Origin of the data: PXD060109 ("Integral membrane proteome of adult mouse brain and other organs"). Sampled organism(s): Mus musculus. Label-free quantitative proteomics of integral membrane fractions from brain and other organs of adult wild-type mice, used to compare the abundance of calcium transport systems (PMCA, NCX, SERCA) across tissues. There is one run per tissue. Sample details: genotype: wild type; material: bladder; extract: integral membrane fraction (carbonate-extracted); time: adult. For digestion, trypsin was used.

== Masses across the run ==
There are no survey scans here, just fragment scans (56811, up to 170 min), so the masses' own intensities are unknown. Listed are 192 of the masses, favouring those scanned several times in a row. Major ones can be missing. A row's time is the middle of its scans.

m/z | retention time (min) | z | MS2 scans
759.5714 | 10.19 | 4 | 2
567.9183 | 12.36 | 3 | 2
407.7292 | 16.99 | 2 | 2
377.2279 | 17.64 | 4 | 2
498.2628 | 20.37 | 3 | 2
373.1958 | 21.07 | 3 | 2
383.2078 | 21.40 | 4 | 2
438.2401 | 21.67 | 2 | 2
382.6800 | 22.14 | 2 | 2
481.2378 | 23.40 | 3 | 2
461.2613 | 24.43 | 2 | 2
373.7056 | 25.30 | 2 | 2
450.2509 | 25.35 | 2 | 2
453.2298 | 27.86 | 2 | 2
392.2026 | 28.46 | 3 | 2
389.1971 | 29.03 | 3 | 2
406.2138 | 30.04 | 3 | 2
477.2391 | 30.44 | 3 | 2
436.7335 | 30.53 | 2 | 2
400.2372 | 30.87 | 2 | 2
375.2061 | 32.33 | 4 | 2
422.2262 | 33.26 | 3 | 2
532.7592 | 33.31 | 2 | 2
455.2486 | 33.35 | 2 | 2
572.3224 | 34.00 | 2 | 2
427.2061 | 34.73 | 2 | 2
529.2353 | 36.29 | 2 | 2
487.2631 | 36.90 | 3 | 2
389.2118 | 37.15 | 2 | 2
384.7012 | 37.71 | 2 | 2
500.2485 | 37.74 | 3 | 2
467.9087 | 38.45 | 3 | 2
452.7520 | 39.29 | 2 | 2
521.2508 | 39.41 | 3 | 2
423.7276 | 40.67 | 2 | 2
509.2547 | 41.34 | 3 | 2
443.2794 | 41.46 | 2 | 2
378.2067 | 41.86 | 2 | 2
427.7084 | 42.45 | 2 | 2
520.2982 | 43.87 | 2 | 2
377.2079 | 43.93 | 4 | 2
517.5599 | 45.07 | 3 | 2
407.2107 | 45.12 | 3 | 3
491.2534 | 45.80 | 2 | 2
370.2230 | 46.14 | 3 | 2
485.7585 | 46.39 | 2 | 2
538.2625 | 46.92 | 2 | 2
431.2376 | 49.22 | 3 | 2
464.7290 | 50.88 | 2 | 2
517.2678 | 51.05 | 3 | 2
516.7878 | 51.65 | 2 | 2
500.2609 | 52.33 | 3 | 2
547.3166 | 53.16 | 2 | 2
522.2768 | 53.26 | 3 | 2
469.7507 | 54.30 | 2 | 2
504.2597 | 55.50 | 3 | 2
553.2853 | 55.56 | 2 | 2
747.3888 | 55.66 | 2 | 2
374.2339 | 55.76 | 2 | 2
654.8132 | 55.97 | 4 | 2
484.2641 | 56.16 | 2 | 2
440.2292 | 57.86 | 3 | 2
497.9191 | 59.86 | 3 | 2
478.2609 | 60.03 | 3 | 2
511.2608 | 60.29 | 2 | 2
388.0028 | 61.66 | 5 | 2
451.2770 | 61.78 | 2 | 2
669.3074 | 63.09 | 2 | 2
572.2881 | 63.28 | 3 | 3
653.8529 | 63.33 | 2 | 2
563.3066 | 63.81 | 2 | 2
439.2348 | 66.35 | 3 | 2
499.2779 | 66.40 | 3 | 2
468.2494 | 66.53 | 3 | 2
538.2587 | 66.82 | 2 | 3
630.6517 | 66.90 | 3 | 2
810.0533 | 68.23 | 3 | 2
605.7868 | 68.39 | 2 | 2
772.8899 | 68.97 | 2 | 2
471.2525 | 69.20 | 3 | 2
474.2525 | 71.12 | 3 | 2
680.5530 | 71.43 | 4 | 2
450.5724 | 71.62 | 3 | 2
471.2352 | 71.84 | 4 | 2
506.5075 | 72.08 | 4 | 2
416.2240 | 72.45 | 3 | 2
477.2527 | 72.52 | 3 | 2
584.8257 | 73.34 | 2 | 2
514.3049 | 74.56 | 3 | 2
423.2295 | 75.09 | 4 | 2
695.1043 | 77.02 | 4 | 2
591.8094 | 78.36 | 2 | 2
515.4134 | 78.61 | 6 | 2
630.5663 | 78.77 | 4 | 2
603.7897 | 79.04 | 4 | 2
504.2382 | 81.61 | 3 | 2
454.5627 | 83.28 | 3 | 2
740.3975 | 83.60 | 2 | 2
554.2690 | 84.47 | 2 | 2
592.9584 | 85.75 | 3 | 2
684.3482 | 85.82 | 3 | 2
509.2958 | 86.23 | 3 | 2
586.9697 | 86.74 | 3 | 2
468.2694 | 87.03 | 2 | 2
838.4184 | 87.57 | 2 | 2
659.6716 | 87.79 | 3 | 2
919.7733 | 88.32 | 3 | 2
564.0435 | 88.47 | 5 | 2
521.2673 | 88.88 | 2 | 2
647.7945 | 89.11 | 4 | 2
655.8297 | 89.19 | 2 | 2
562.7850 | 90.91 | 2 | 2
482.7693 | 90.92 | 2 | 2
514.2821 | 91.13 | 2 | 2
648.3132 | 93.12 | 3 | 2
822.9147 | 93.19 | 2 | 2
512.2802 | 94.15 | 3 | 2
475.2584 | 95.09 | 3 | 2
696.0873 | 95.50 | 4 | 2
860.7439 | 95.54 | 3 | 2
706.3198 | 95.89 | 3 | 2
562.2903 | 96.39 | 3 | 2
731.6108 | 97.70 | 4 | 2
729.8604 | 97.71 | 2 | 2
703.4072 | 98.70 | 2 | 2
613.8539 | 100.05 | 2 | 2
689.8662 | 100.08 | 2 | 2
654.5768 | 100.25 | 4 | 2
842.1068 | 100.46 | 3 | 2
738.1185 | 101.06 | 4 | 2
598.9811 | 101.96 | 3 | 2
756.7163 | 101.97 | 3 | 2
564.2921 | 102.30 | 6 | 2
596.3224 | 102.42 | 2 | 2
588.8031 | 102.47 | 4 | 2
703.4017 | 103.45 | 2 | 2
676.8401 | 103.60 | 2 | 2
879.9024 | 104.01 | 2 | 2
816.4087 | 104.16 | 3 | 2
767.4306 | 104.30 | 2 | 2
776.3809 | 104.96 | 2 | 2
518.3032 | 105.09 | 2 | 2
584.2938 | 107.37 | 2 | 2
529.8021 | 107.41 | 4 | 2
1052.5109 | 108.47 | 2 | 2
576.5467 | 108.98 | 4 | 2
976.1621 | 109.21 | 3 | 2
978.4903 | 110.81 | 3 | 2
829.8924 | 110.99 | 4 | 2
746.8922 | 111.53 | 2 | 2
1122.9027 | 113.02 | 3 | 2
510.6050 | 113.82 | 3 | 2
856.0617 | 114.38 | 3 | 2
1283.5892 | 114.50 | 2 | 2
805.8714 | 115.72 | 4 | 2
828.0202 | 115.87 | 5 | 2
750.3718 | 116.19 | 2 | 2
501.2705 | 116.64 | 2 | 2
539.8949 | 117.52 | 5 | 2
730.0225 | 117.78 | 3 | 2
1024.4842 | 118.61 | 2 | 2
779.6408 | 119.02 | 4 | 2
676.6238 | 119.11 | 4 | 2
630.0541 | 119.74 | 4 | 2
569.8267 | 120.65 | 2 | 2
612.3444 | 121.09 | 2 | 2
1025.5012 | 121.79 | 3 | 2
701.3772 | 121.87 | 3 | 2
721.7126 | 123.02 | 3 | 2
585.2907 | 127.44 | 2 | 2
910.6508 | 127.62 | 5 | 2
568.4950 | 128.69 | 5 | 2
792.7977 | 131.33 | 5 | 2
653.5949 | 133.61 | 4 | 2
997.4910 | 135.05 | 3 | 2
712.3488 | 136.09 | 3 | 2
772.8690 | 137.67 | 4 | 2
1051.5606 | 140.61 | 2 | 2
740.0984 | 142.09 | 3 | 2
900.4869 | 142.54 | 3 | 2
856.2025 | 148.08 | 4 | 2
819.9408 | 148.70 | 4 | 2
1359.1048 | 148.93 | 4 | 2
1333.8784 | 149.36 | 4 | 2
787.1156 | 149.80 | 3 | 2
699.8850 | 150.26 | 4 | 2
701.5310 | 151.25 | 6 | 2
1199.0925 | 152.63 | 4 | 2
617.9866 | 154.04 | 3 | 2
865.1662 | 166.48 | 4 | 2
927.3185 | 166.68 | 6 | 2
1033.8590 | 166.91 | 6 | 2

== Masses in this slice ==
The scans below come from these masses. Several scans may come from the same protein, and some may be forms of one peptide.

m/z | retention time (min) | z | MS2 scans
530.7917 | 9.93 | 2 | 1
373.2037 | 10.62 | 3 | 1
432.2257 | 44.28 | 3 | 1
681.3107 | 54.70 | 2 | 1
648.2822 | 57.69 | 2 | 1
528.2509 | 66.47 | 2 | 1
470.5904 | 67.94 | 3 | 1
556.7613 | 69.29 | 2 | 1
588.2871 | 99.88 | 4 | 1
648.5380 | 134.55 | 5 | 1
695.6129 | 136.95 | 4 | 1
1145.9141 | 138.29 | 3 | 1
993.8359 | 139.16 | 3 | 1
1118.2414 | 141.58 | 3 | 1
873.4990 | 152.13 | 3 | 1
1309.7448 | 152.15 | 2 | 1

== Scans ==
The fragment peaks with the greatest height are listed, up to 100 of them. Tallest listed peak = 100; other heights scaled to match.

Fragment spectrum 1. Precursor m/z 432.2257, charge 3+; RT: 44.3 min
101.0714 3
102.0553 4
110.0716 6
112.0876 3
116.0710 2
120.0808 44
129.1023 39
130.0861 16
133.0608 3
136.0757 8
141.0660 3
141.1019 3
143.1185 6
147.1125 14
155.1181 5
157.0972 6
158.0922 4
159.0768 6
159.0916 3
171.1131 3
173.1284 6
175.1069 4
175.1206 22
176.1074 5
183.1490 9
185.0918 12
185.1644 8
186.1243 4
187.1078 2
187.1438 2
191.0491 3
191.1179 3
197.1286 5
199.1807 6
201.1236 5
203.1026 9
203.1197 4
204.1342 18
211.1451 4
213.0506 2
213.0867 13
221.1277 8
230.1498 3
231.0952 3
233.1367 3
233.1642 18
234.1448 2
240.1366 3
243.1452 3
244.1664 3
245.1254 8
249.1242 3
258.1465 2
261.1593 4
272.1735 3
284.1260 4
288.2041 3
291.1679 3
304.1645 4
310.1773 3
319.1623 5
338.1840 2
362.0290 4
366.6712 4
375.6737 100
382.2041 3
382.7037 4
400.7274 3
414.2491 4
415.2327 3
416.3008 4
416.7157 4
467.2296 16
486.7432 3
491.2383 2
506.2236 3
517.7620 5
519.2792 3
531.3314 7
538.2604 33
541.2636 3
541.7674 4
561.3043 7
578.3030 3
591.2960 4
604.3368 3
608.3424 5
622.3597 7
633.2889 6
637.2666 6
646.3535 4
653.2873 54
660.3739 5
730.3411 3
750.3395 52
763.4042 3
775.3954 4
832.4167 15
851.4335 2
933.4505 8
Potential peptides:
1) IFTTGDVNKDGK: 0.99
Source protein: Mitochondrial adenyl nucleotide antiporter SLC25A24 (Slc25a24, Q8BMD8)
Peak identities: 120.0808 is immonium F | 129.1023 is y(1)-H2O | 130.0861 is y(1)-NH3 | 147.1125 is y(1) | 186.1243 is y(2)-H2O | 187.1078 is y(2)-NH3 | 204.1342 is y(2) | 233.1642 is a(2) | 243.1452 is b(2)-H2O | 261.1593 is b(2) | 319.1623 is y(3) | 416.7157 is y(8)(2+) | 467.2296 is y(9)(2+) | 517.7620 is y(10)(2+) | 561.3043 is y(5) | 591.2960 is y(11)(2+) | 660.3739 is y(6) | 775.3954 is y(7) | 832.4167 is y(8) | 933.4505 is y(9)

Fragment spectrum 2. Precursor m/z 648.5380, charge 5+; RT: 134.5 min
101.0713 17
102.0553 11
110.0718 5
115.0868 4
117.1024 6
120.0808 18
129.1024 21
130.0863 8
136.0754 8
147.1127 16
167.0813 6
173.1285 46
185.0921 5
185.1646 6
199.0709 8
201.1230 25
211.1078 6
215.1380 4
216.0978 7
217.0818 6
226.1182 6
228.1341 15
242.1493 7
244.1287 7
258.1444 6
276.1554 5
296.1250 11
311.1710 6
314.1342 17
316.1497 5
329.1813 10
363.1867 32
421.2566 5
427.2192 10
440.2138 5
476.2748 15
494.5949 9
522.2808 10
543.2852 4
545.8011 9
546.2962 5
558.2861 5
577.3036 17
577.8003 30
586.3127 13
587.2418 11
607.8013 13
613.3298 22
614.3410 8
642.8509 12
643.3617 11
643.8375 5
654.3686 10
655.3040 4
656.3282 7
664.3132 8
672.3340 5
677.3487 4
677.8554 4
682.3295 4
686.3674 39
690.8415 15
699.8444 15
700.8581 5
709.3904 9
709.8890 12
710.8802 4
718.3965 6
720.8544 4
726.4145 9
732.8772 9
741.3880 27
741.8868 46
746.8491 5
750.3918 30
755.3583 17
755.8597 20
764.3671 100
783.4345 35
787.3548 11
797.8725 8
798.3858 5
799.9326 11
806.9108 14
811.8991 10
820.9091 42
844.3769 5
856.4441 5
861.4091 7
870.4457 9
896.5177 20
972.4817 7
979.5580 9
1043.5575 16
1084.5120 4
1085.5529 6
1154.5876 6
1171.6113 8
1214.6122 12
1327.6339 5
Potential peptides:
1) SLDKNNDGKIEPSEIVQSLQM[+15.9949]LGLHISEK: 0.99
Source protein: Mitochondrial adenyl nucleotide antiporter SLC25A24 (Slc25a24, Q8BMD8)
Peak identities: 101.0713 is immonium Q | 102.0553 is immonium E | 110.0718 is immonium H | 129.1024 is y(1)-H2O | 130.0863 is y(1)-NH3 | 147.1127 is y(1) | 167.0813 is int. PS-H2O | 173.1285 is a(2) | 185.0921 is int. PS | 199.0709 is int. SE-H2O | 201.1230 is b(2) | 216.0978 is int. QS | 217.0818 is int. SE | 228.1341 is int. VQ | 242.1493 is int. LQ | 244.1287 is int. DK | 258.1444 is y(2)-H2O | 276.1554 is y(2) | 296.1250 is int. EPS-H2O | 311.1710 is int. QSL-H2O | 314.1342 is int. EPS | 316.1497 is b(3) | 329.1813 is int. QSL | 363.1867 is y(3) | 421.2566 is int. LGLH | 427.2192 is b(4)-NH3 | 476.2748 is y(4) | 522.2808 is y(9)(2+) | 543.2852 is b(10)(2+) | 558.2861 is b(5) | 577.3036 is y(10)-H2O(2+) | 577.8003 is y(10)-NH3(2+) | 586.3127 is y(10)(2+) | 607.8013 is b(11)(2+) | 613.3298 is y(5) | 642.8509 is y(11)(2+) | 654.3686 is y(12)-CH4SO(2+) | 655.3040 is b(6)-NH3 | 656.3282 is b(12)(2+) | 672.3340 is b(6) | 677.8554 is y(12)-NH3(2+) | 686.3674 is y(12)(2+) | 690.8415 is b(13)-H2O(2+) | 699.8444 is b(13)(2+) | 709.3904 is y(6)-NH3 | 718.3965 is y(13)-CH4SO(2+) | 726.4145 is y(6) | 741.3880 is y(13)-H2O(2+) | 741.8868 is y(13)-NH3(2+) | 750.3918 is y(13)(2+) | 755.3583 is b(14)-H2O(2+) | 755.8597 is b(14)-NH3(2+) | 764.3671 is b(14)(2+) | 783.4345 is y(7) | 787.3548 is b(7) | 799.9326 is y(14)(2+) | 811.8991 is b(15)-H2O(2+) | 820.9091 is b(15)(2+) | 844.3769 is b(8) | 856.4441 is y(23)(3+) | 870.4457 is b(16)(2+) | 896.5177 is y(8) | 972.4817 is b(9) | 979.5580 is y(9)-CH4SO | 1043.5575 is y(9) | 1085.5529 is b(10) | 1154.5876 is y(10)-NH3 | 1171.6113 is y(10) | 1214.6122 is b(11)

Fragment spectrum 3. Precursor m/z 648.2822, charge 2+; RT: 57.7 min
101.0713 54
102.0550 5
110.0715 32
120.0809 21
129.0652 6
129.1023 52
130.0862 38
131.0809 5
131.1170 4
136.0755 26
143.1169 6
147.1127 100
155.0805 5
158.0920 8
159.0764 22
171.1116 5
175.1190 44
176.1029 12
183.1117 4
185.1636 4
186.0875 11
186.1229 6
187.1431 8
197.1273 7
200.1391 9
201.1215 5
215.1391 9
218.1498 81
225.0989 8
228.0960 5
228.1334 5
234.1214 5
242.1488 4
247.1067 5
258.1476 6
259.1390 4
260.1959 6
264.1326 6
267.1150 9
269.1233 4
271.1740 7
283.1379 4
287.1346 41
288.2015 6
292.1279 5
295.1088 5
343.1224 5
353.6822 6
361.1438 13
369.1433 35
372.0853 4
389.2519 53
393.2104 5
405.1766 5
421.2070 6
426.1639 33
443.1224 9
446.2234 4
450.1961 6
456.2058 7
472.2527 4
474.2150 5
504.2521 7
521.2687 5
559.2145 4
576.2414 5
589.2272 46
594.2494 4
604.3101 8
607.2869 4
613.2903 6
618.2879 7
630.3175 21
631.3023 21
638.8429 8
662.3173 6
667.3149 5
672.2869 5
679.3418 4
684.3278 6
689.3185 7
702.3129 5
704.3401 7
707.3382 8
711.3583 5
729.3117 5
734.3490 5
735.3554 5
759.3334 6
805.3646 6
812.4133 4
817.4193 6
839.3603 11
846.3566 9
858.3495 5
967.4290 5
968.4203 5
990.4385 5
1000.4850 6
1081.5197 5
Potential peptides:
1) TGQYSGIYGC[+47.9847]AK: 0.90
Source protein: Mitochondrial adenyl nucleotide antiporter SLC25A24 (Slc25a24, Q8BMD8)
Peak identities: 101.0713 is immonium Q | 129.1023 is y(1)-H2O | 130.0862 is y(1)-NH3 | 131.0809 is a(2) | 136.0755 is immonium Y | 143.1169 is int. GI-CO | 147.1127 is y(1) | 158.0920 is int. GQ-CO | 159.0764 is b(2) | 171.1116 is int. GI | 186.0875 is int. GQ | 200.1391 is y(2)-H2O | 201.1215 is y(2)-NH3 | 218.1498 is y(2) | 259.1390 is a(3) | 264.1326 is int. QY-CO | 269.1233 is b(3)-H2O | 287.1346 is b(3) | 292.1279 is int. QY | 369.1433 is y(3) | 372.0853 is int. YGC[+47.9847] | 421.2070 is int. YSGI | 426.1639 is y(4) | 443.1224 is int. YGC[+47.9847]A | 450.1961 is b(4) | 576.2414 is b(6)-H2O | 589.2272 is y(5) | 594.2494 is b(6) | 679.3418 is a(7) | 689.3185 is b(7)-H2O | 702.3129 is y(6) | 707.3382 is b(7) | 759.3334 is y(7)

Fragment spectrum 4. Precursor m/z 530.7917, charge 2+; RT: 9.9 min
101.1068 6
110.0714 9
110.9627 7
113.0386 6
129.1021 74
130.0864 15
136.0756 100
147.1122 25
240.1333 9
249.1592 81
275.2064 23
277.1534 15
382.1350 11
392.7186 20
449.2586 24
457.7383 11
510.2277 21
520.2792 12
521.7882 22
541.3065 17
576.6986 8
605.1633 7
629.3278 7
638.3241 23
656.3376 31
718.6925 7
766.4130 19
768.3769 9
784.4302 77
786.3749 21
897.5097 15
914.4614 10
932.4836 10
Potential peptides:
1) YLKDHEKK: 0.99
Source protein: Mitochondrial adenyl nucleotide antiporter SLC25A24 (Slc25a24, Q8BMD8)
Peak identities: 101.1068 is immonium K | 110.0714 is immonium H | 129.1021 is y(1)-H2O | 130.0864 is y(1)-NH3 | 136.0756 is immonium Y | 147.1122 is y(1) | 249.1592 is a(2) | 275.2064 is y(2) | 277.1534 is b(2) | 382.1350 is int. DHE | 392.7186 is y(6)(2+) | 449.2586 is y(7)(2+) | 457.7383 is b(7)(2+) | 510.2277 is int. KDHE | 520.2792 is b(4) | 521.7882 is precursor-H2O(2+) | 541.3065 is y(4) | 638.3241 is y(5)-H2O | 656.3376 is y(5) | 766.4130 is y(6)-H2O | 784.4302 is y(6) | 786.3749 is b(6) | 897.5097 is y(7) | 914.4614 is b(7)

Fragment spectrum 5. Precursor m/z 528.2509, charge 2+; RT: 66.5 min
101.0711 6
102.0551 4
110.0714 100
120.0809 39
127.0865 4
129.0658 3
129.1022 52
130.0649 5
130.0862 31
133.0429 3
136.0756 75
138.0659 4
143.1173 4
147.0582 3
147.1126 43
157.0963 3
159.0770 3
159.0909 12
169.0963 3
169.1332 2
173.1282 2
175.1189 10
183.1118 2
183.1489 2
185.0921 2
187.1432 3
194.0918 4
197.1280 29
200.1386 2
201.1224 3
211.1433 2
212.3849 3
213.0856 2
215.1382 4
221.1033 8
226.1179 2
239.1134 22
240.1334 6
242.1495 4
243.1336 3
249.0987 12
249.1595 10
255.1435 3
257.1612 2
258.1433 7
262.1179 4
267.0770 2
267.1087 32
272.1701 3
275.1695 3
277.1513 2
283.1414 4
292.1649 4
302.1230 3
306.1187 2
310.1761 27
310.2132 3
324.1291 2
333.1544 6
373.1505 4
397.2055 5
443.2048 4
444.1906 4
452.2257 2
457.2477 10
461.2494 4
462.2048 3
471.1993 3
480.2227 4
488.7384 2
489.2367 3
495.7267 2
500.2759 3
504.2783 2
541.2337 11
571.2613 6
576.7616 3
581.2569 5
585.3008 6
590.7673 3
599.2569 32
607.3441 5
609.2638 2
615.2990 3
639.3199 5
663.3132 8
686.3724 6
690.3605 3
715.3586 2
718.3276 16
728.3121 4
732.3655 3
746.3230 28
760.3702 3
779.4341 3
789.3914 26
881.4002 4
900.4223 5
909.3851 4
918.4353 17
Potential peptides:
1) HEGFGAFYK: 0.99
Source protein: Mitochondrial adenyl nucleotide antiporter SLC25A24 (Slc25a24, Q8BMD8)
Peak identities: 101.0711 is int. GA-CO | 102.0551 is immonium E | 110.0714 is immonium H | 120.0809 is immonium F | 129.0658 is int. GA | 129.1022 is y(1)-H2O | 130.0862 is y(1)-NH3 | 136.0756 is immonium Y | 147.1126 is y(1) | 239.1134 is a(2) | 249.0987 is b(2)-H2O | 262.1179 is int. GFG | 267.1087 is b(2) | 292.1649 is y(2)-H2O | 306.1187 is b(3)-H2O | 310.1761 is y(2) | 324.1291 is b(3) | 333.1544 is int. GFGA | 443.2048 is a(4) | 457.2477 is y(3) | 471.1993 is b(4) | 571.2613 is a(6) | 585.3008 is y(5) | 599.2569 is b(6) | 718.3276 is a(7) | 728.3121 is b(7)-H2O | 732.3655 is y(6) | 746.3230 is b(7) | 789.3914 is y(7) | 900.4223 is y(8)-H2O | 909.3851 is b(8) | 918.4353 is y(8)

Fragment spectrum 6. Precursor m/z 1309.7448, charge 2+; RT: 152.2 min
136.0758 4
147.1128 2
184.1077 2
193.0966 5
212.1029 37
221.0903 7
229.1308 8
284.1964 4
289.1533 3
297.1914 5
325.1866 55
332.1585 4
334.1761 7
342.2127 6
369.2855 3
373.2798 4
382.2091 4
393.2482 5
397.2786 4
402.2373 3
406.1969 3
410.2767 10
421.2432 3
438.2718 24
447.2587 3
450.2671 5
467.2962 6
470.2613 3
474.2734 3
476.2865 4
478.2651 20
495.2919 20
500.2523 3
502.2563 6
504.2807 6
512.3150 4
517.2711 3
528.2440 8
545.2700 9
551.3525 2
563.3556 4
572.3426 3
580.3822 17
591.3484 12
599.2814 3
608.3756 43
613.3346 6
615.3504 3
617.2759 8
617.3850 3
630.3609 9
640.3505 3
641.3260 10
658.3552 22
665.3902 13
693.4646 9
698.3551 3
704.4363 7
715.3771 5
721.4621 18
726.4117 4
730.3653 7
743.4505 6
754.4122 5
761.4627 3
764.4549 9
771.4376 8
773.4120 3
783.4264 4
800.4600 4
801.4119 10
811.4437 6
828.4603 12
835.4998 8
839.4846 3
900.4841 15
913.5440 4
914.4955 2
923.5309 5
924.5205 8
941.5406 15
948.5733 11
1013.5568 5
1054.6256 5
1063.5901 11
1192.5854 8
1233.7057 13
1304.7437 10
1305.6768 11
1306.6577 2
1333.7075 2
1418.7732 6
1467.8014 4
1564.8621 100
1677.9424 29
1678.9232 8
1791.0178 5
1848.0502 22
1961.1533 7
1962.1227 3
Potential peptides:
1) GYIPNLLGIIPYAGIDLAVYELLK: 0.99
Source protein: Mitochondrial adenyl nucleotide antiporter SLC25A24 (Slc25a24, Q8BMD8)
Peak identities: 136.0758 is immonium Y | 147.1128 is y(1) | 184.1077 is int. PN-CO | 193.0966 is a(2) | 212.1029 is int. PN | 221.0903 is b(2) | 284.1964 is int. LLG | 325.1866 is int. IPN | 332.1585 is int. PYA | 334.1761 is b(3) | 373.2798 is y(3) | 397.2786 is int. LLGI | 406.1969 is int. YEL | 438.2718 is int. IPNL | 447.2587 is int. LAVY | 495.2919 is int. PNLLG | 528.2440 is b(5)-NH3 | 545.2700 is b(5) | 608.3756 is int. PNLLGI | 630.3609 is a(6) | 640.3505 is b(6)-H2O | 641.3260 is b(6)-NH3 | 658.3552 is b(6) | 665.3902 is y(5) | 754.4122 is b(7)-NH3 | 764.4549 is y(6) | 771.4376 is b(7) | 800.4600 is a(8) | 811.4437 is b(8)-NH3 | 828.4603 is b(8) | 835.4998 is y(7) | 839.4846 is y(15)(2+) | 913.5440 is a(9) | 923.5309 is b(9)-H2O | 924.5205 is y(17)(2+) | 941.5406 is b(9) | 948.5733 is y(8) | 1054.6256 is b(10) | 1063.5901 is y(9) | 1233.7057 is y(11) | 1304.7437 is y(12) | 1467.8014 is y(13) | 1564.8621 is y(14) | 1677.9424 is y(15) | 1791.0178 is y(16) | 1848.0502 is y(17) | 1961.1533 is y(18)

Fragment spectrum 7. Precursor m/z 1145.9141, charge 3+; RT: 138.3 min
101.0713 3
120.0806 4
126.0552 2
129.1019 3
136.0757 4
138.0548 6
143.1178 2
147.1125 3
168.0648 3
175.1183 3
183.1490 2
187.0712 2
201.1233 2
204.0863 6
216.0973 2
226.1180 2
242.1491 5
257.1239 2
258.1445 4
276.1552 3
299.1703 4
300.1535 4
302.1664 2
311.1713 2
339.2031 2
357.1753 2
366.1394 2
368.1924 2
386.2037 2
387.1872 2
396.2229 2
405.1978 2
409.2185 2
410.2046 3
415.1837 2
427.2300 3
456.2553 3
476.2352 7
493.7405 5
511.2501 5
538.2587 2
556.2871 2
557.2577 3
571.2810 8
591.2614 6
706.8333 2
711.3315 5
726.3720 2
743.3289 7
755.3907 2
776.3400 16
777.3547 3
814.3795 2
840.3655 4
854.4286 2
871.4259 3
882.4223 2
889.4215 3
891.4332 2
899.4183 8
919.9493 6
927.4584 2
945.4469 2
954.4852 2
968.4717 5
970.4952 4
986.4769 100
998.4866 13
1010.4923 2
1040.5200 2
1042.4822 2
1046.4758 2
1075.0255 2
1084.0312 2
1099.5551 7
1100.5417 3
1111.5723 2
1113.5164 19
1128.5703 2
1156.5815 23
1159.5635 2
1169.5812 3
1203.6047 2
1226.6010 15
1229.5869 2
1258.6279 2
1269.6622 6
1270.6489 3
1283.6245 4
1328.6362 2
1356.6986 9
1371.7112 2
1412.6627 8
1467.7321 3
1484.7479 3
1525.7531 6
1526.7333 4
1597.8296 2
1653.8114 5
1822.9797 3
Potential peptides:
1) ALDRN[+0.9840]GDGVVDIGELQQGLQSLGIPLGQDAEEK: 0.98
Source protein: Mitochondrial adenyl nucleotide antiporter SLC25A24 (Slc25a24, Q8BMD8)
Peak identities: 101.0713 is immonium Q | 129.1019 is y(1)-H2O | 147.1125 is y(1) | 187.0712 is int. GE | 201.1233 is int. SL | 216.0973 is int. QS | 242.1491 is int. LQ | 257.1239 is int. QQ | 258.1445 is y(2)-H2O | 276.1552 is y(2) | 299.1703 is int. QGL | 300.1535 is b(3) | 386.2037 is int. GLQS | 387.1872 is y(3)-H2O | 396.2229 is int. PLGQ | 405.1978 is y(3) | 415.1837 is int. DIGE | 427.2300 is int. LQQG | 456.2553 is b(4) | 476.2352 is y(4) | 493.7405 is y(9)(2+) | 511.2501 is int. PLGQD | 557.2577 is b(11)(2+) | 571.2810 is b(5) | 591.2614 is y(5) | 706.8333 is b(14)(2+) | 743.3289 is b(7) | 776.3400 is y(7) | 871.4259 is a(9) | 882.4223 is b(17)-H2O(2+) | 889.4215 is y(8) | 891.4332 is b(17)(2+) | 899.4183 is b(9) | 919.9493 is b(18)(2+) | 968.4717 is y(9)-H2O | 970.4952 is a(10) | 986.4769 is y(9) | 998.4866 is b(10) | 1040.5200 is b(20)(2+) | 1075.0255 is b(21)-H2O(2+) | 1084.0312 is b(21)(2+) | 1099.5551 is y(10) | 1113.5164 is b(11) | 1156.5815 is y(11) | 1226.6010 is b(12) | 1269.6622 is y(12) | 1283.6245 is b(13) | 1356.6986 is y(13) | 1412.6627 is b(14) | 1467.7321 is y(14)-NH3 | 1484.7479 is y(14) | 1525.7531 is b(15) | 1597.8296 is y(15) | 1653.8114 is b(16)

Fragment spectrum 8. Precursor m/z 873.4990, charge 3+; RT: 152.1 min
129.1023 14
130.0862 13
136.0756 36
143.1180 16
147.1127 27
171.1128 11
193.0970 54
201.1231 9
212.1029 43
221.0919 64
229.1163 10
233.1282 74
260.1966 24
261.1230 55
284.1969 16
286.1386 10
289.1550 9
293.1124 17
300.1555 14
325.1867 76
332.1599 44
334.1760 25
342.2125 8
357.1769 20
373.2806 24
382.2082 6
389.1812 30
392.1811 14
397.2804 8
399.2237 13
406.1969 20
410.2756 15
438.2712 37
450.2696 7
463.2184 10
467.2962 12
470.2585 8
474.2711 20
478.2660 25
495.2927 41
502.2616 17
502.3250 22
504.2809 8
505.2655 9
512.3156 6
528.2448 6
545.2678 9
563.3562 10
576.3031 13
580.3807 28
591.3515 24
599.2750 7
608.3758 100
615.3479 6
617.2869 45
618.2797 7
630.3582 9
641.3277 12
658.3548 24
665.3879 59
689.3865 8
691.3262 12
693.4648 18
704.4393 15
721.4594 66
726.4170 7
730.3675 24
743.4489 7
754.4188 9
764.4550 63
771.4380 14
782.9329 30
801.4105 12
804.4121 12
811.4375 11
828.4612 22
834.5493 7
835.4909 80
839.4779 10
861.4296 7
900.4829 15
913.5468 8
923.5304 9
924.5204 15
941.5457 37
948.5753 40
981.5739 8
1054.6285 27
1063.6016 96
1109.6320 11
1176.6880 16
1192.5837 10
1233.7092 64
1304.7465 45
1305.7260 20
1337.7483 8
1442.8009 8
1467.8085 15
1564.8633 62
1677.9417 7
The same neutral mass as scan 6, in a different charge state and at about the same time. The peaks in common include that scan's y(9), y(11), y(12), y(13), y(14), y(15), y(15)(2+) and y(17)(2+).
Potential peptides:
1) GYIPNLLGIIPYAGIDLAVYELLK: 0.99
Source protein: Mitochondrial adenyl nucleotide antiporter SLC25A24 (Slc25a24, Q8BMD8)
Peak identities: 129.1023 is y(1)-H2O | 130.0862 is y(1)-NH3 | 136.0756 is immonium Y | 143.1180 is int. LG-CO | 147.1127 is y(1) | 171.1128 is int. LG | 193.0970 is a(2) | 201.1231 is int. ID-CO | 212.1029 is int. PN | 221.0919 is b(2) | 229.1163 is int. ID | 233.1282 is int. PY-CO | 260.1966 is y(2) | 261.1230 is int. PY | 284.1969 is int. LLG | 286.1386 is int. GID | 293.1124 is int. YE | 300.1555 is int. DLA | 325.1867 is int. IPN | 332.1599 is int. PYA | 334.1760 is b(3) | 357.1769 is int. AGID | 373.2806 is y(3) | 389.1812 is int. PYAG | 392.1811 is int. VYE | 397.2804 is int. LLGI | 399.2237 is int. GIDL | 406.1969 is int. YEL | 438.2712 is int. IPNL | 463.2184 is int. AVYE | 495.2927 is int. PNLLG | 502.3250 is y(4) | 505.2655 is int. VYEL | 528.2448 is b(5)-NH3 | 545.2678 is b(5) | 608.3758 is int. PNLLGI | 630.3582 is a(6) | 641.3277 is b(6)-NH3 | 658.3548 is b(6) | 665.3879 is y(5) | 743.4489 is a(7) | 754.4188 is b(7)-NH3 | 764.4550 is y(6) | 771.4380 is b(7) | 782.9329 is y(14)(2+) | 811.4375 is b(8)-NH3 | 828.4612 is b(8) | 835.4909 is y(7) | 839.4779 is y(15)(2+) | 913.5468 is a(9) | 923.5304 is b(9)-H2O | 924.5204 is y(17)(2+) | 941.5457 is b(9) | 948.5753 is y(8) | 1054.6285 is b(10) | 1063.6016 is y(9) | 1176.6880 is y(10) | 1233.7092 is y(11) | 1304.7465 is y(12) | 1442.8009 is b(14) | 1467.8085 is y(13) | 1564.8633 is y(14) | 1677.9417 is y(15)

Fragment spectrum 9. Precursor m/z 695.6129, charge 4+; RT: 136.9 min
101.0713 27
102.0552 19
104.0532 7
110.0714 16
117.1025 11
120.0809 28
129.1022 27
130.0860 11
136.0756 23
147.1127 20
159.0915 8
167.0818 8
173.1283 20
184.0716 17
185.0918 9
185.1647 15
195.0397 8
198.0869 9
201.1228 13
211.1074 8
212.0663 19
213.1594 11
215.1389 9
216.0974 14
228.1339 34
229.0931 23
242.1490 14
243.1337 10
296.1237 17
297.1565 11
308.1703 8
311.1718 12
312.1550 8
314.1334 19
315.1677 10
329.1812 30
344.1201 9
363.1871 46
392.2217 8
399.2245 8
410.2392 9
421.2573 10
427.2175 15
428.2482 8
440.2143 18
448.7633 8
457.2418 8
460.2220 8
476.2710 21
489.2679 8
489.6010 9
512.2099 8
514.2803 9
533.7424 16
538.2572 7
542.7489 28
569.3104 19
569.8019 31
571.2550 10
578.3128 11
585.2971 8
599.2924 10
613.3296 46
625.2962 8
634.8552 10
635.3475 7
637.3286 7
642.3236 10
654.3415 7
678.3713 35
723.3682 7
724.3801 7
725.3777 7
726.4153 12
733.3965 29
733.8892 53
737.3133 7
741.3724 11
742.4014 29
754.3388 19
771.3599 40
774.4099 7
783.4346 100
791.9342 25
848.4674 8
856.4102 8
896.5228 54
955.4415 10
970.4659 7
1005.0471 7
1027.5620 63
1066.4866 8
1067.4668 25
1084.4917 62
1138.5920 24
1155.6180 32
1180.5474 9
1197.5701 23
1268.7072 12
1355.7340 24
Compared with scan 2, the neutral mass is about 459.23 Da lighter. The peaks in common include scan 2's y(1), y(3), y(4), y(5), y(6), y(7) and y(8).
Potential peptides:
1) NNDGKIEPSEIVQSLQMLGLHISEK: 0.99
Source protein: Mitochondrial adenyl nucleotide antiporter SLC25A24 (Slc25a24, Q8BMD8)
Peak identities: 101.0713 is immonium Q | 102.0552 is immonium E | 104.0532 is immonium M | 110.0714 is immonium H | 129.1022 is y(1)-H2O | 130.0860 is y(1)-NH3 | 147.1127 is y(1) | 167.0818 is int. PS-H2O | 173.1283 is int. SL-CO | 185.0918 is int. PS | 185.1647 is int. IV-CO | 198.0869 is int. QS-H2O | 201.1228 is int. SL | 212.0663 is b(2)-NH3 | 213.1594 is int. IV | 215.1389 is int. IE-CO | 216.0974 is int. QS | 228.1339 is int. VQ | 229.0931 is b(2) | 242.1490 is int. LQ | 243.1337 is int. IE | 296.1237 is int. EPS-H2O | 297.1565 is int. VQS-H2O | 308.1703 is int. GLH | 311.1718 is int. QSL-H2O | 314.1334 is int. EPS | 315.1677 is int. VQS | 329.1812 is int. QSL | 344.1201 is b(3) | 363.1871 is y(3) | 392.2217 is y(7)(2+) | 421.2573 is int. LGLH | 427.2175 is int. IEPS | 428.2482 is int. GKIE | 448.7633 is y(8)(2+) | 457.2418 is int. QSLQ | 460.2220 is int. SLQM | 476.2710 is y(4) | 512.2099 is b(5)-NH3 | 514.2803 is y(9)(2+) | 533.7424 is b(10)-H2O(2+) | 542.7489 is b(10)(2+) | 569.3104 is y(10)-H2O(2+) | 569.8019 is y(10)-NH3(2+) | 578.3128 is y(10)(2+) | 599.2924 is b(11)(2+) | 613.3296 is y(5) | 625.2962 is b(6)-NH3 | 634.8552 is y(11)(2+) | 642.3236 is b(6) | 654.3415 is int. PSEIVQ | 678.3713 is y(12)(2+) | 726.4153 is y(6) | 733.3965 is y(13)-H2O(2+) | 733.8892 is y(13)-NH3(2+) | 742.4014 is y(13)(2+) | 754.3388 is b(7)-NH3 | 771.3599 is b(7) | 783.4346 is y(7) | 791.9342 is y(14)(2+) | 896.5228 is y(8) | 955.4415 is b(9) | 1005.0471 is y(18)(2+) | 1027.5620 is y(9) | 1066.4866 is b(10)-H2O | 1067.4668 is b(10)-NH3 | 1084.4917 is b(10) | 1138.5920 is y(10)-NH3 | 1155.6180 is y(10) | 1180.5474 is b(11)-NH3 | 1197.5701 is b(11) | 1268.7072 is y(11) | 1355.7340 is y(12)

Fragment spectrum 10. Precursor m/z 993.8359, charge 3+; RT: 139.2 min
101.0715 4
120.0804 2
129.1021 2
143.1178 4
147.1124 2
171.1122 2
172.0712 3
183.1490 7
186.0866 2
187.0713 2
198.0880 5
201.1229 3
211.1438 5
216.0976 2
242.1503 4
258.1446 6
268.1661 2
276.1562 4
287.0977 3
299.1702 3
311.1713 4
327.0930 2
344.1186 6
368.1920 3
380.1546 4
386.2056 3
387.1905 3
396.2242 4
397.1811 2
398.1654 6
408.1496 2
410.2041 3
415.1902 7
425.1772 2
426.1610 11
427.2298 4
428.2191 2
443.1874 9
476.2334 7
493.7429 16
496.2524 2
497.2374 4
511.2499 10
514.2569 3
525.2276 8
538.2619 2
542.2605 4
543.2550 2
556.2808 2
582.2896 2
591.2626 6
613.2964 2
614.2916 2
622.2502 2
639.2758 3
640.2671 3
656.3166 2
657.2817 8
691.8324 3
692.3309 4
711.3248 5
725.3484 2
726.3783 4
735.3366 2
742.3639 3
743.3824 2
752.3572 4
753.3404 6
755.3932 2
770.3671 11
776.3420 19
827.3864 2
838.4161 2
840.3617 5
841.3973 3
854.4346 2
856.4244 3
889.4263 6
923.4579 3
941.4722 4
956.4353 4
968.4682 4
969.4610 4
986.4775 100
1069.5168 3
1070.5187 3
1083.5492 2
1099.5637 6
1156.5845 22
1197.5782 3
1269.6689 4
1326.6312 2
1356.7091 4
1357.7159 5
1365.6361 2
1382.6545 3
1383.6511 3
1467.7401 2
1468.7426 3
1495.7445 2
Against scan 7, this peptide measures about 456.23 Da lighter. Recurring here: scan 7's y(7), y(8), y(9), y(9)(2+), y(10), y(11), y(12) and y(13). Shifted by that mass: scan 7's b(7) to 287.0977 (b(3) here), b(9) to 443.1874 (b(5) here), b(10) to 542.2605 (b(6) here), b(11) to 657.2817 (b(7) here), b(12) to 770.3671 (b(8) here).
Potential peptides:
1) NGDGVVDIGELQQGLQSLGIPLGQDAEEK: 0.99
Source protein: Mitochondrial adenyl nucleotide antiporter SLC25A24 (Slc25a24, Q8BMD8)
Peak identities: 101.0715 is immonium Q | 129.1021 is y(1)-H2O | 143.1178 is int. IG-CO | 147.1124 is y(1) | 171.1122 is int. IG | 172.0712 is b(2) | 183.1490 is int. IP-CO | 186.0866 is int. QG | 187.0713 is int. GE | 198.0880 is int. QS-H2O | 201.1229 is int. SL | 211.1438 is int. IP | 216.0976 is int. QS | 242.1503 is int. LQ | 258.1446 is y(2)-H2O | 268.1661 is int. GIP | 276.1562 is y(2) | 287.0977 is b(3) | 299.1702 is int. QGL | 327.0930 is b(4)-NH3 | 344.1186 is b(4) | 380.1546 is y(7)-NH3(2+) | 386.2056 is int. GLQS | 387.1905 is y(3)-H2O | 396.2242 is int. PLGQ | 415.1902 is a(5) | 425.1772 is b(5)-H2O | 426.1610 is b(5)-NH3 | 427.2298 is int. LQQG | 443.1874 is b(5) | 476.2334 is y(4) | 493.7429 is y(9)(2+) | 511.2499 is int. PLGQD | 525.2276 is b(6)-NH3 | 542.2605 is b(6) | 582.2896 is int. PLGQDA | 591.2626 is y(5) | 639.2758 is b(7)-H2O | 640.2671 is b(7)-NH3 | 657.2817 is b(7) | 752.3572 is b(8)-H2O | 753.3404 is b(8)-NH3 | 770.3671 is b(8) | 776.3420 is y(7) | 827.3864 is b(9) | 889.4263 is y(8) | 956.4353 is b(10) | 968.4682 is y(9)-H2O | 969.4610 is y(9)-NH3 | 986.4775 is y(9) | 1069.5168 is b(11) | 1070.5187 is b(11) 13C | 1099.5637 is y(10) | 1156.5845 is y(11) | 1197.5782 is b(12) | 1269.6689 is y(12) | 1356.7091 is y(13) | 1357.7159 is y(13) 13C | 1365.6361 is b(14)-NH3 | 1382.6545 is b(14) | 1383.6511 is b(14) 13C | 1467.7401 is y(14)-NH3 | 1468.7426 is y(14)-NH3 13C | 1495.7445 is b(15)

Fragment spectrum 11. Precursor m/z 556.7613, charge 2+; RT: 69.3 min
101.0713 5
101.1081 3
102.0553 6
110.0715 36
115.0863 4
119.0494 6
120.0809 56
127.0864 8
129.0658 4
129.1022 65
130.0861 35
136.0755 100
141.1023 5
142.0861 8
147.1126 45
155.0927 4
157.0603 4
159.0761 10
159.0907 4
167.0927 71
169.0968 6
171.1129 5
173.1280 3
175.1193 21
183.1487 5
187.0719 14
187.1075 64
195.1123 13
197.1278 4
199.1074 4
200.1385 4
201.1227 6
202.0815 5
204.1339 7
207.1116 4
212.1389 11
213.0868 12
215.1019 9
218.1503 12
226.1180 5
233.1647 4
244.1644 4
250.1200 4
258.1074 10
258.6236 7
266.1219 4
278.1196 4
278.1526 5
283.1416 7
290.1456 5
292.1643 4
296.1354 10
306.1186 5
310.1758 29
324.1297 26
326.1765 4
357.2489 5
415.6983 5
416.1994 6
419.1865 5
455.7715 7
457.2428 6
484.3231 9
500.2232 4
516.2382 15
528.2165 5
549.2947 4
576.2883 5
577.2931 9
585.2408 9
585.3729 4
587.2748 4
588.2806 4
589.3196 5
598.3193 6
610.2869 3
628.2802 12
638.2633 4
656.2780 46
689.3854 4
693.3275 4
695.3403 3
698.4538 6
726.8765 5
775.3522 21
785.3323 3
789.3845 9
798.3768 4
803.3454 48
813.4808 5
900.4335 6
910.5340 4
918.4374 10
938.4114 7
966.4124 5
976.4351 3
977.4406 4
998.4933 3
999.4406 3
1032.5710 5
Compared with scan 5, this peptide measures about 57.02 Da heavier. Recurring here: scan 5's y(1), y(2), y(3), y(7) and y(8). Moved by the same mass: scan 5's b(2) to 324.1297, b(4) to 528.2165, b(6) to 656.2780, b(7) to 803.3454, b(8) to 966.4124.
Potential peptides:
1) H[+57.0215]EGFGAFYK: 0.55
2) [+57.0215]-HEGFGAFYK: 0.30
Source protein: Mitochondrial adenyl nucleotide antiporter SLC25A24 (Slc25a24, Q8BMD8)
Peak identities (best match): 101.0713 is int. GA-CO | 101.1081 is immonium K | 102.0553 is immonium E | 110.0715 is immonium H | 120.0809 is immonium F | 129.0658 is int. GA | 129.1022 is y(1)-H2O | 130.0861 is y(1)-NH3 | 136.0755 is immonium Y | 147.1126 is y(1) | 159.0761 is int. EG-CO | 167.0927 is a(1) | 187.0719 is int. EG | 292.1643 is y(2)-H2O | 296.1354 is a(2) | 306.1186 is b(2)-H2O | 310.1758 is y(2) | 324.1297 is b(2) | 457.2428 is y(3) | 500.2232 is a(4) | 528.2165 is b(4) | 585.2408 is b(5) | 628.2802 is a(6) | 638.2633 is b(6)-H2O | 656.2780 is b(6) | 775.3522 is a(7) | 785.3323 is b(7)-H2O | 789.3845 is y(7) | 803.3454 is b(7) | 918.4374 is y(8) | 938.4114 is a(8) | 966.4124 is b(8)

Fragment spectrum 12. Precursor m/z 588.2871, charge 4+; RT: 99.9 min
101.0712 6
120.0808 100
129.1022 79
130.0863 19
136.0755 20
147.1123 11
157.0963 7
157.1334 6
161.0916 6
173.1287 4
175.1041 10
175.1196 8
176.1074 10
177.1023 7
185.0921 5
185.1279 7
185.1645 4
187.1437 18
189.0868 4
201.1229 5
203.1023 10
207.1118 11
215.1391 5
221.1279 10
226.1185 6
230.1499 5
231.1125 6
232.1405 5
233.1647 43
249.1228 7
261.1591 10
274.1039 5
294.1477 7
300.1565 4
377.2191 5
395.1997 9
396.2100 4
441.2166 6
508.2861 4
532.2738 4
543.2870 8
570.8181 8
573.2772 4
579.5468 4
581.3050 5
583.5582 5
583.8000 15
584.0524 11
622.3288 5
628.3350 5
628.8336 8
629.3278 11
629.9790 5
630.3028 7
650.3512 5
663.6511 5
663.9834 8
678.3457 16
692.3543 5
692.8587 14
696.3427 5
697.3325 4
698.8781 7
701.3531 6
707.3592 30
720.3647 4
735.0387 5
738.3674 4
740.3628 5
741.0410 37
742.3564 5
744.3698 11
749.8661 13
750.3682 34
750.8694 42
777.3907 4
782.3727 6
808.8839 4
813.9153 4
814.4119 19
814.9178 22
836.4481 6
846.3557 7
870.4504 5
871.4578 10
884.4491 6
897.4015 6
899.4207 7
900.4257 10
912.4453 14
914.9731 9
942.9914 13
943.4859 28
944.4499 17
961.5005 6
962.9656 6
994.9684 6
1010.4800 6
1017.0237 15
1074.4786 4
Compared with scan 1, this peptide measures about 1055.46 Da heavier. Recurring here: that scan's b(2) and y(1). Shifted by that mass, divided by the ion's charge: that scan's y(8)(2+) to 944.4499 (y(16)(2+) here), y(9)(2+) to 994.9684 (y(17)(2+) here).
Potential peptides:
1) IFTTGDVNKDGKLDFEEFM[+15.9949]K: 0.99
Source protein: Mitochondrial adenyl nucleotide antiporter SLC25A24 (Slc25a24, Q8BMD8)
Peak identities: 120.0808 is immonium F | 129.1022 is y(1)-H2O | 130.0863 is y(1)-NH3 | 147.1123 is y(1) | 230.1499 is y(2)-CH4SO | 233.1647 is a(2) | 261.1591 is b(2) | 274.1039 is int. TGD | 294.1477 is y(2) | 377.2191 is y(3)-CH4SO | 441.2166 is y(3) | 630.3028 is y(10)(2+) | 663.6511 is y(17)(3+) | 663.9834 is y(17)(3+) 13C | 697.3325 is y(18)(3+) | 744.3698 is b(14)-NH3(2+) | 782.3727 is y(6)-CH4SO | 808.8839 is y(13)(2+) | 897.4015 is y(7)-CH4SO | 912.4453 is y(16)-CH4SO(2+) | 944.4499 is y(16)(2+) | 962.9656 is y(17)-CH4SO(2+) | 994.9684 is y(17)(2+) | 1010.4800 is y(8)-CH4SO | 1074.4786 is y(8)

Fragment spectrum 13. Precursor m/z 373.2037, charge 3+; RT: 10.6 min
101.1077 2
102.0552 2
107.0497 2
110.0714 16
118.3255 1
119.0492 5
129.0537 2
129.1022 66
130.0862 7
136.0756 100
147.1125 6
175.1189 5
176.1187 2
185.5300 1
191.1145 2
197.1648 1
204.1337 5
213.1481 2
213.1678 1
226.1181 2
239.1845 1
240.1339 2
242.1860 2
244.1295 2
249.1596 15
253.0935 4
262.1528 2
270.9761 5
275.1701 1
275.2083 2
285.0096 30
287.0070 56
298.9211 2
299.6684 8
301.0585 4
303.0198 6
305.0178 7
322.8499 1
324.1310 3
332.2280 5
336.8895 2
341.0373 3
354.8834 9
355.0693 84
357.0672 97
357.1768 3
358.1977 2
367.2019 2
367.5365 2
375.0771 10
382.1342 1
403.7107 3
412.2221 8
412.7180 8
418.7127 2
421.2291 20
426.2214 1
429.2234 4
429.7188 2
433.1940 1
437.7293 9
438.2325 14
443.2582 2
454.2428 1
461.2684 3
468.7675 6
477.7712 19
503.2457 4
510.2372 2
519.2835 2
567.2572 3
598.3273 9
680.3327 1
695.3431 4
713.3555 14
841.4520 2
Compared with scan 4, this peptide measures about 57.02 Da heavier. The peaks in common include that scan's y(1). Moved by the same mass, divided by the ion's charge: that scan's y(2) to 332.2280, y(4) to 598.3273, y(5) to 713.3555, y(6) to 841.4520, y(6)(2+) to 421.2291.
Potential peptides:
1) YLKDHEK[+57.0215]K: 0.55
2) YLKDHE[+57.0215]KK: 0.20
Source protein: Mitochondrial adenyl nucleotide antiporter SLC25A24 (Slc25a24, Q8BMD8), if the peptide is right
Peak identities (best match): 101.1077 is immonium K | 102.0552 is immonium E | 110.0714 is immonium H | 129.1022 is y(1)-H2O | 130.0862 is y(1)-NH3 | 136.0756 is immonium Y | 147.1125 is y(1) | 249.1596 is a(2) | 299.6684 is y(4)(2+) | 332.2280 is y(2) | 367.2019 is precursor-H2O(3+) | 367.5365 is precursor-H2O(3+) 13C | 382.1342 is int. DHE | 412.2221 is y(6)-H2O(2+) | 412.7180 is y(6)-NH3(2+) | 421.2291 is y(6)(2+) | 443.2582 is y(3)-H2O | 461.2684 is y(3) | 468.7675 is y(7)-H2O(2+) | 477.7712 is y(7)(2+) | 503.2457 is b(4)-NH3 | 598.3273 is y(4) | 695.3431 is y(5)-H2O | 713.3555 is y(5) | 841.4520 is y(6)

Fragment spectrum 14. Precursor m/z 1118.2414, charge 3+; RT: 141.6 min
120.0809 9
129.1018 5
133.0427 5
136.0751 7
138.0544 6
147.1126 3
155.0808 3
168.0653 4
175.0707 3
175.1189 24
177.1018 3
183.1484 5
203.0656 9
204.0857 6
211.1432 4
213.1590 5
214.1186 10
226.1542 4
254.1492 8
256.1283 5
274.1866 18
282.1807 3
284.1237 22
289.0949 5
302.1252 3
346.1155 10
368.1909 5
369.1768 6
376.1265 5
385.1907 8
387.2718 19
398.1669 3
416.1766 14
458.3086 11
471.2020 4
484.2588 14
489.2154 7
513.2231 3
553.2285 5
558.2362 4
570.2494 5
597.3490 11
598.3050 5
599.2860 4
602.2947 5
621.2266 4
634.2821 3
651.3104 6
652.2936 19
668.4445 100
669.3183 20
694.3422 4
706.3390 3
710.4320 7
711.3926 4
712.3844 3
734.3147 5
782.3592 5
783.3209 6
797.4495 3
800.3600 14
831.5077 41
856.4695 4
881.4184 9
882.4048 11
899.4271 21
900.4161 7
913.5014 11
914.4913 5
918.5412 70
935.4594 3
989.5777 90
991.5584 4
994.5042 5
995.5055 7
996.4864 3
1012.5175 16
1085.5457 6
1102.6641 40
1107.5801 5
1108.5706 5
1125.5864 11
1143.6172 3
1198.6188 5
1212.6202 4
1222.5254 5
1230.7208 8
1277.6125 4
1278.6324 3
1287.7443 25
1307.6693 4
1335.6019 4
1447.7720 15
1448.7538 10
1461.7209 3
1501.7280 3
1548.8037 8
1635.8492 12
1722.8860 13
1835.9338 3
Potential peptides:
1) DSVNPGVM[+15.9949]VLLSC[+57.0215]GALSSTC[+57.0215]GQLASYPLALVR as its M+1 isotope: 0.90
Source protein: Mitochondrial adenyl nucleotide antiporter SLC25A24 (Slc25a24, Q8BMD8)
Peak identities: 133.0427 is immonium C(cam) | 136.0751 is immonium Y | 155.0808 is int. PG | 175.0707 is a(2) | 175.1189 is y(1) | 183.1484 is int. PL-CO | 203.0656 is b(2) | 211.1432 is int. PL | 213.1590 is int. VL | 214.1186 is int. VN | 254.1492 is int. PGV | 274.1866 is y(2) | 282.1807 is int. PLA | 284.1237 is b(3)-H2O | 289.0949 is int. C[+57.0215]GA | 346.1155 is int. C[+57.0215]GQ | 368.1909 is int. VNPG | 376.1265 is int. SC[+57.0215]GA | 387.2718 is y(3) | 398.1669 is b(4)-H2O | 416.1766 is b(4) | 458.3086 is y(4) | 513.2231 is b(5) | 553.2285 is b(6)-NH3 | 570.2494 is b(6) | 651.3104 is b(7)-H2O | 652.2936 is b(7)-NH3 | 668.4445 is y(6) | 669.3183 is b(7) | 831.5077 is y(7) | 918.5412 is y(8) | 989.5777 is y(9) | 1102.6641 is y(10) | 1230.7208 is y(11) | 1287.7443 is y(12) | 1447.7720 is y(13) | 1548.8037 is y(14) | 1635.8492 is y(15) | 1722.8860 is y(16)

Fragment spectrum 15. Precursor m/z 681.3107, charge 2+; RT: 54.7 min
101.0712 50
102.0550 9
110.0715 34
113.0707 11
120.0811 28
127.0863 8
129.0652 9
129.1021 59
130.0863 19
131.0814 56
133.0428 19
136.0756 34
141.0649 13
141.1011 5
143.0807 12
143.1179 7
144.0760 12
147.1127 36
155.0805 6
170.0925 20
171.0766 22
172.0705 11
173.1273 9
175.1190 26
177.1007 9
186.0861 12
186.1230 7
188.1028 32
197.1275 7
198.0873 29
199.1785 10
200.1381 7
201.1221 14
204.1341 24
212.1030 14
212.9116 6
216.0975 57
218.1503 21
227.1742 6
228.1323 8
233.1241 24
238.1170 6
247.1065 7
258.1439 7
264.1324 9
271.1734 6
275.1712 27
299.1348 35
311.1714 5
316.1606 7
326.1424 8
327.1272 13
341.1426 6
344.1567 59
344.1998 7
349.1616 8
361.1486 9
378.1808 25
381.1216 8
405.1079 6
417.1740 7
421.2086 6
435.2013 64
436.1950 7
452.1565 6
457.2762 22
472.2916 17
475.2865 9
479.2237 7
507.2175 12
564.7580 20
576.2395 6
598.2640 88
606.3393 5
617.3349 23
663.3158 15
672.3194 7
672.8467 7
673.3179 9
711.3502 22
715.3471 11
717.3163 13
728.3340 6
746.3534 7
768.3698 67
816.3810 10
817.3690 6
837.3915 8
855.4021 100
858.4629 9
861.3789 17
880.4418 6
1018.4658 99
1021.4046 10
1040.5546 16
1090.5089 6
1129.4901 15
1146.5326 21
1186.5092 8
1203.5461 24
Against scan 3, the neutral mass is about 66.06 Da heavier. The peaks in common include that scan's y(1) and y(2). Shifted by that mass: scan 3's y(3) to 435.2013 (y(4) here), y(6) to 768.3698 (y(7) here).
Potential peptides:
1) [+57.0215]-TGQYSGIYGC[+57.0215]AK: 0.85
Source protein: Mitochondrial adenyl nucleotide antiporter SLC25A24 (Slc25a24, Q8BMD8)
Peak identities: 101.0712 is immonium Q | 129.1021 is y(1)-H2O | 130.0863 is y(1)-NH3 | 131.0814 is a(1) | 133.0428 is immonium C(cam) | 136.0756 is immonium Y | 147.1127 is y(1) | 186.0861 is int. GQ | 188.1028 is a(2) | 198.0873 is b(2)-H2O | 200.1381 is y(2)-H2O | 201.1221 is y(2)-NH3 | 216.0975 is b(2) | 218.1503 is y(2) | 258.1439 is int. SGI | 316.1606 is a(3) | 326.1424 is b(3)-H2O | 327.1272 is b(3)-NH3 | 344.1567 is b(3) | 378.1808 is y(3) | 381.1216 is int. YGC[+57.0215] | 421.2086 is int. YSGI | 435.2013 is y(4) | 452.1565 is int. YGC[+57.0215]A | 479.2237 is a(4) | 507.2175 is b(4) | 564.7580 is y(10)-H2O(2+) | 576.2395 is b(5)-H2O | 598.2640 is y(5) | 711.3502 is y(6) | 746.3534 is b(7)-H2O | 768.3698 is y(7) | 837.3915 is y(8)-H2O | 855.4021 is y(8) | 1018.4658 is y(9) | 1129.4901 is y(10)-NH3 | 1146.5326 is y(10) | 1186.5092 is y(11)-NH3 | 1203.5461 is y(11)

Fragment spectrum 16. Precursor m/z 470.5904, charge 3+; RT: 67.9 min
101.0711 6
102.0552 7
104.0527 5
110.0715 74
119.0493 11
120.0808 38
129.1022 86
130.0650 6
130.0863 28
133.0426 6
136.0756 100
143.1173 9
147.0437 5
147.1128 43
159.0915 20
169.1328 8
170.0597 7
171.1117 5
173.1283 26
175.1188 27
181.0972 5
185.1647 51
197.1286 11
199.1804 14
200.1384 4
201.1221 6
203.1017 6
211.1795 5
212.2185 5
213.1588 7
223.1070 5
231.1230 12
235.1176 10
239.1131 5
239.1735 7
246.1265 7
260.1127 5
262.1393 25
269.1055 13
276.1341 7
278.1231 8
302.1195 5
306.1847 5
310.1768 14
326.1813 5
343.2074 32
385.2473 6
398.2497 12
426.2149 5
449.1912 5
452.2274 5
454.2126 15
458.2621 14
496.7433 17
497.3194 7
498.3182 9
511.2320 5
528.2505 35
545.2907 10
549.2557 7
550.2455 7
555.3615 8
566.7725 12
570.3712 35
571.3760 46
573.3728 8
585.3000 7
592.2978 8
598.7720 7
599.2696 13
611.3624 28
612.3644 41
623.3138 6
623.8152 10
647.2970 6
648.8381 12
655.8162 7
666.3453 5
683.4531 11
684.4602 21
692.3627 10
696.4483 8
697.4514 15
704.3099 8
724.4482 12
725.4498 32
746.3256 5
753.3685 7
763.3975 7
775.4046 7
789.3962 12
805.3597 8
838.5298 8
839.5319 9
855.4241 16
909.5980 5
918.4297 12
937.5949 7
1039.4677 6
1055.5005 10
Relative to scan 5, this peptide measures about 354.26 Da heavier. The peaks in common include that scan's y(1), y(2), y(5), y(7) and y(8).
Potential peptides:
1) ILKHEGFGAFYK: 0.99
Source protein: Mitochondrial adenyl nucleotide antiporter SLC25A24 (Slc25a24, Q8BMD8)
Peak identities: 102.0552 is immonium E | 110.0715 is immonium H | 120.0808 is immonium F | 129.1022 is y(1)-H2O | 130.0863 is y(1)-NH3 | 136.0756 is immonium Y | 147.1128 is y(1) | 169.1328 is b(3)-H2O(2+) | 199.1804 is a(2) | 276.1341 is int. FGA | 310.1768 is y(2) | 452.2274 is int. KHEG | 528.2505 is y(9)(2+) | 585.3000 is y(5) | 592.2978 is y(10)(2+) | 623.3138 is b(11)-H2O(2+) | 623.8152 is b(11)-NH3(2+) | 648.8381 is y(11)(2+) | 789.3962 is y(7) | 918.4297 is y(8) | 1055.5005 is y(9)
Probable second peptide in the scan: RLQVNILVKPAR, 3+, precursor 469.64. Ions: 175.1188 is y(1) | 343.2074 is y(3) | 398.2497 is b(3) | 497.3194 is b(4) | 570.3712 is y(5) | 611.3624 is b(5) | 683.4531 is y(6) | 724.4482 is b(6)

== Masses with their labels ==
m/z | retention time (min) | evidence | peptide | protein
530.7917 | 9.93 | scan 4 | YLKDHEKK | Slc25a24
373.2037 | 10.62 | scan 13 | YLKDHEK[+57.0215]K (uncertain) | Slc25a24, if the peptide is right
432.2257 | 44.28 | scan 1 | IFTTGDVNKDGK | Slc25a24
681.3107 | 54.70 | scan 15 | [+57.0215]-TGQYSGIYGC[+57.0215]AK | Slc25a24
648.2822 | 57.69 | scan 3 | TGQYSGIYGC[+47.9847]AK | Slc25a24
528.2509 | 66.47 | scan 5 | HEGFGAFYK | Slc25a24
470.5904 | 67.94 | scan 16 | ILKHEGFGAFYK | Slc25a24
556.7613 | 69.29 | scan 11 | H[+57.0215]EGFGAFYK (site uncertain) | Slc25a24
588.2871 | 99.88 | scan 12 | IFTTGDVNKDGKLDFEEFM[+15.9949]K | Slc25a24
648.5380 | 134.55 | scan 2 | SLDKNNDGKIEPSEIVQSLQM[+15.9949]LGLHISEK | Slc25a24
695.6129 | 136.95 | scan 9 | NNDGKIEPSEIVQSLQMLGLHISEK | Slc25a24
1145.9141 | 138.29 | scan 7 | ALDRN[+0.9840]GDGVVDIGELQQGLQSLGIPLGQDAEEK | Slc25a24
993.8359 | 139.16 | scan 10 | NGDGVVDIGELQQGLQSLGIPLGQDAEEK | Slc25a24
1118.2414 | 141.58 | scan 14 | DSVNPGVM[+15.9949]VLLSC[+57.0215]GALSSTC[+57.0215]GQLASYPLALVR as its M+1 isotope | Slc25a24
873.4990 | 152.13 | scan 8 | GYIPNLLGIIPYAGIDLAVYELLK | Slc25a24
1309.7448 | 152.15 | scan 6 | GYIPNLLGIIPYAGIDLAVYELLK | Slc25a24

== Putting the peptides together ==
- Scans 1, 2, 3, 4, 5, 6, 7, 8, 9, 10, 11, 12, 14, 15 and 16: 12 peptides of Mitochondrial adenyl nucleotide antiporter SLC25A24 (Slc25a24, Q8BMD8). These scans cover residues 30-90, 97-125, 319-330, 332-367 and 377-408 of its 475 residues. Scan 13 may belong here too.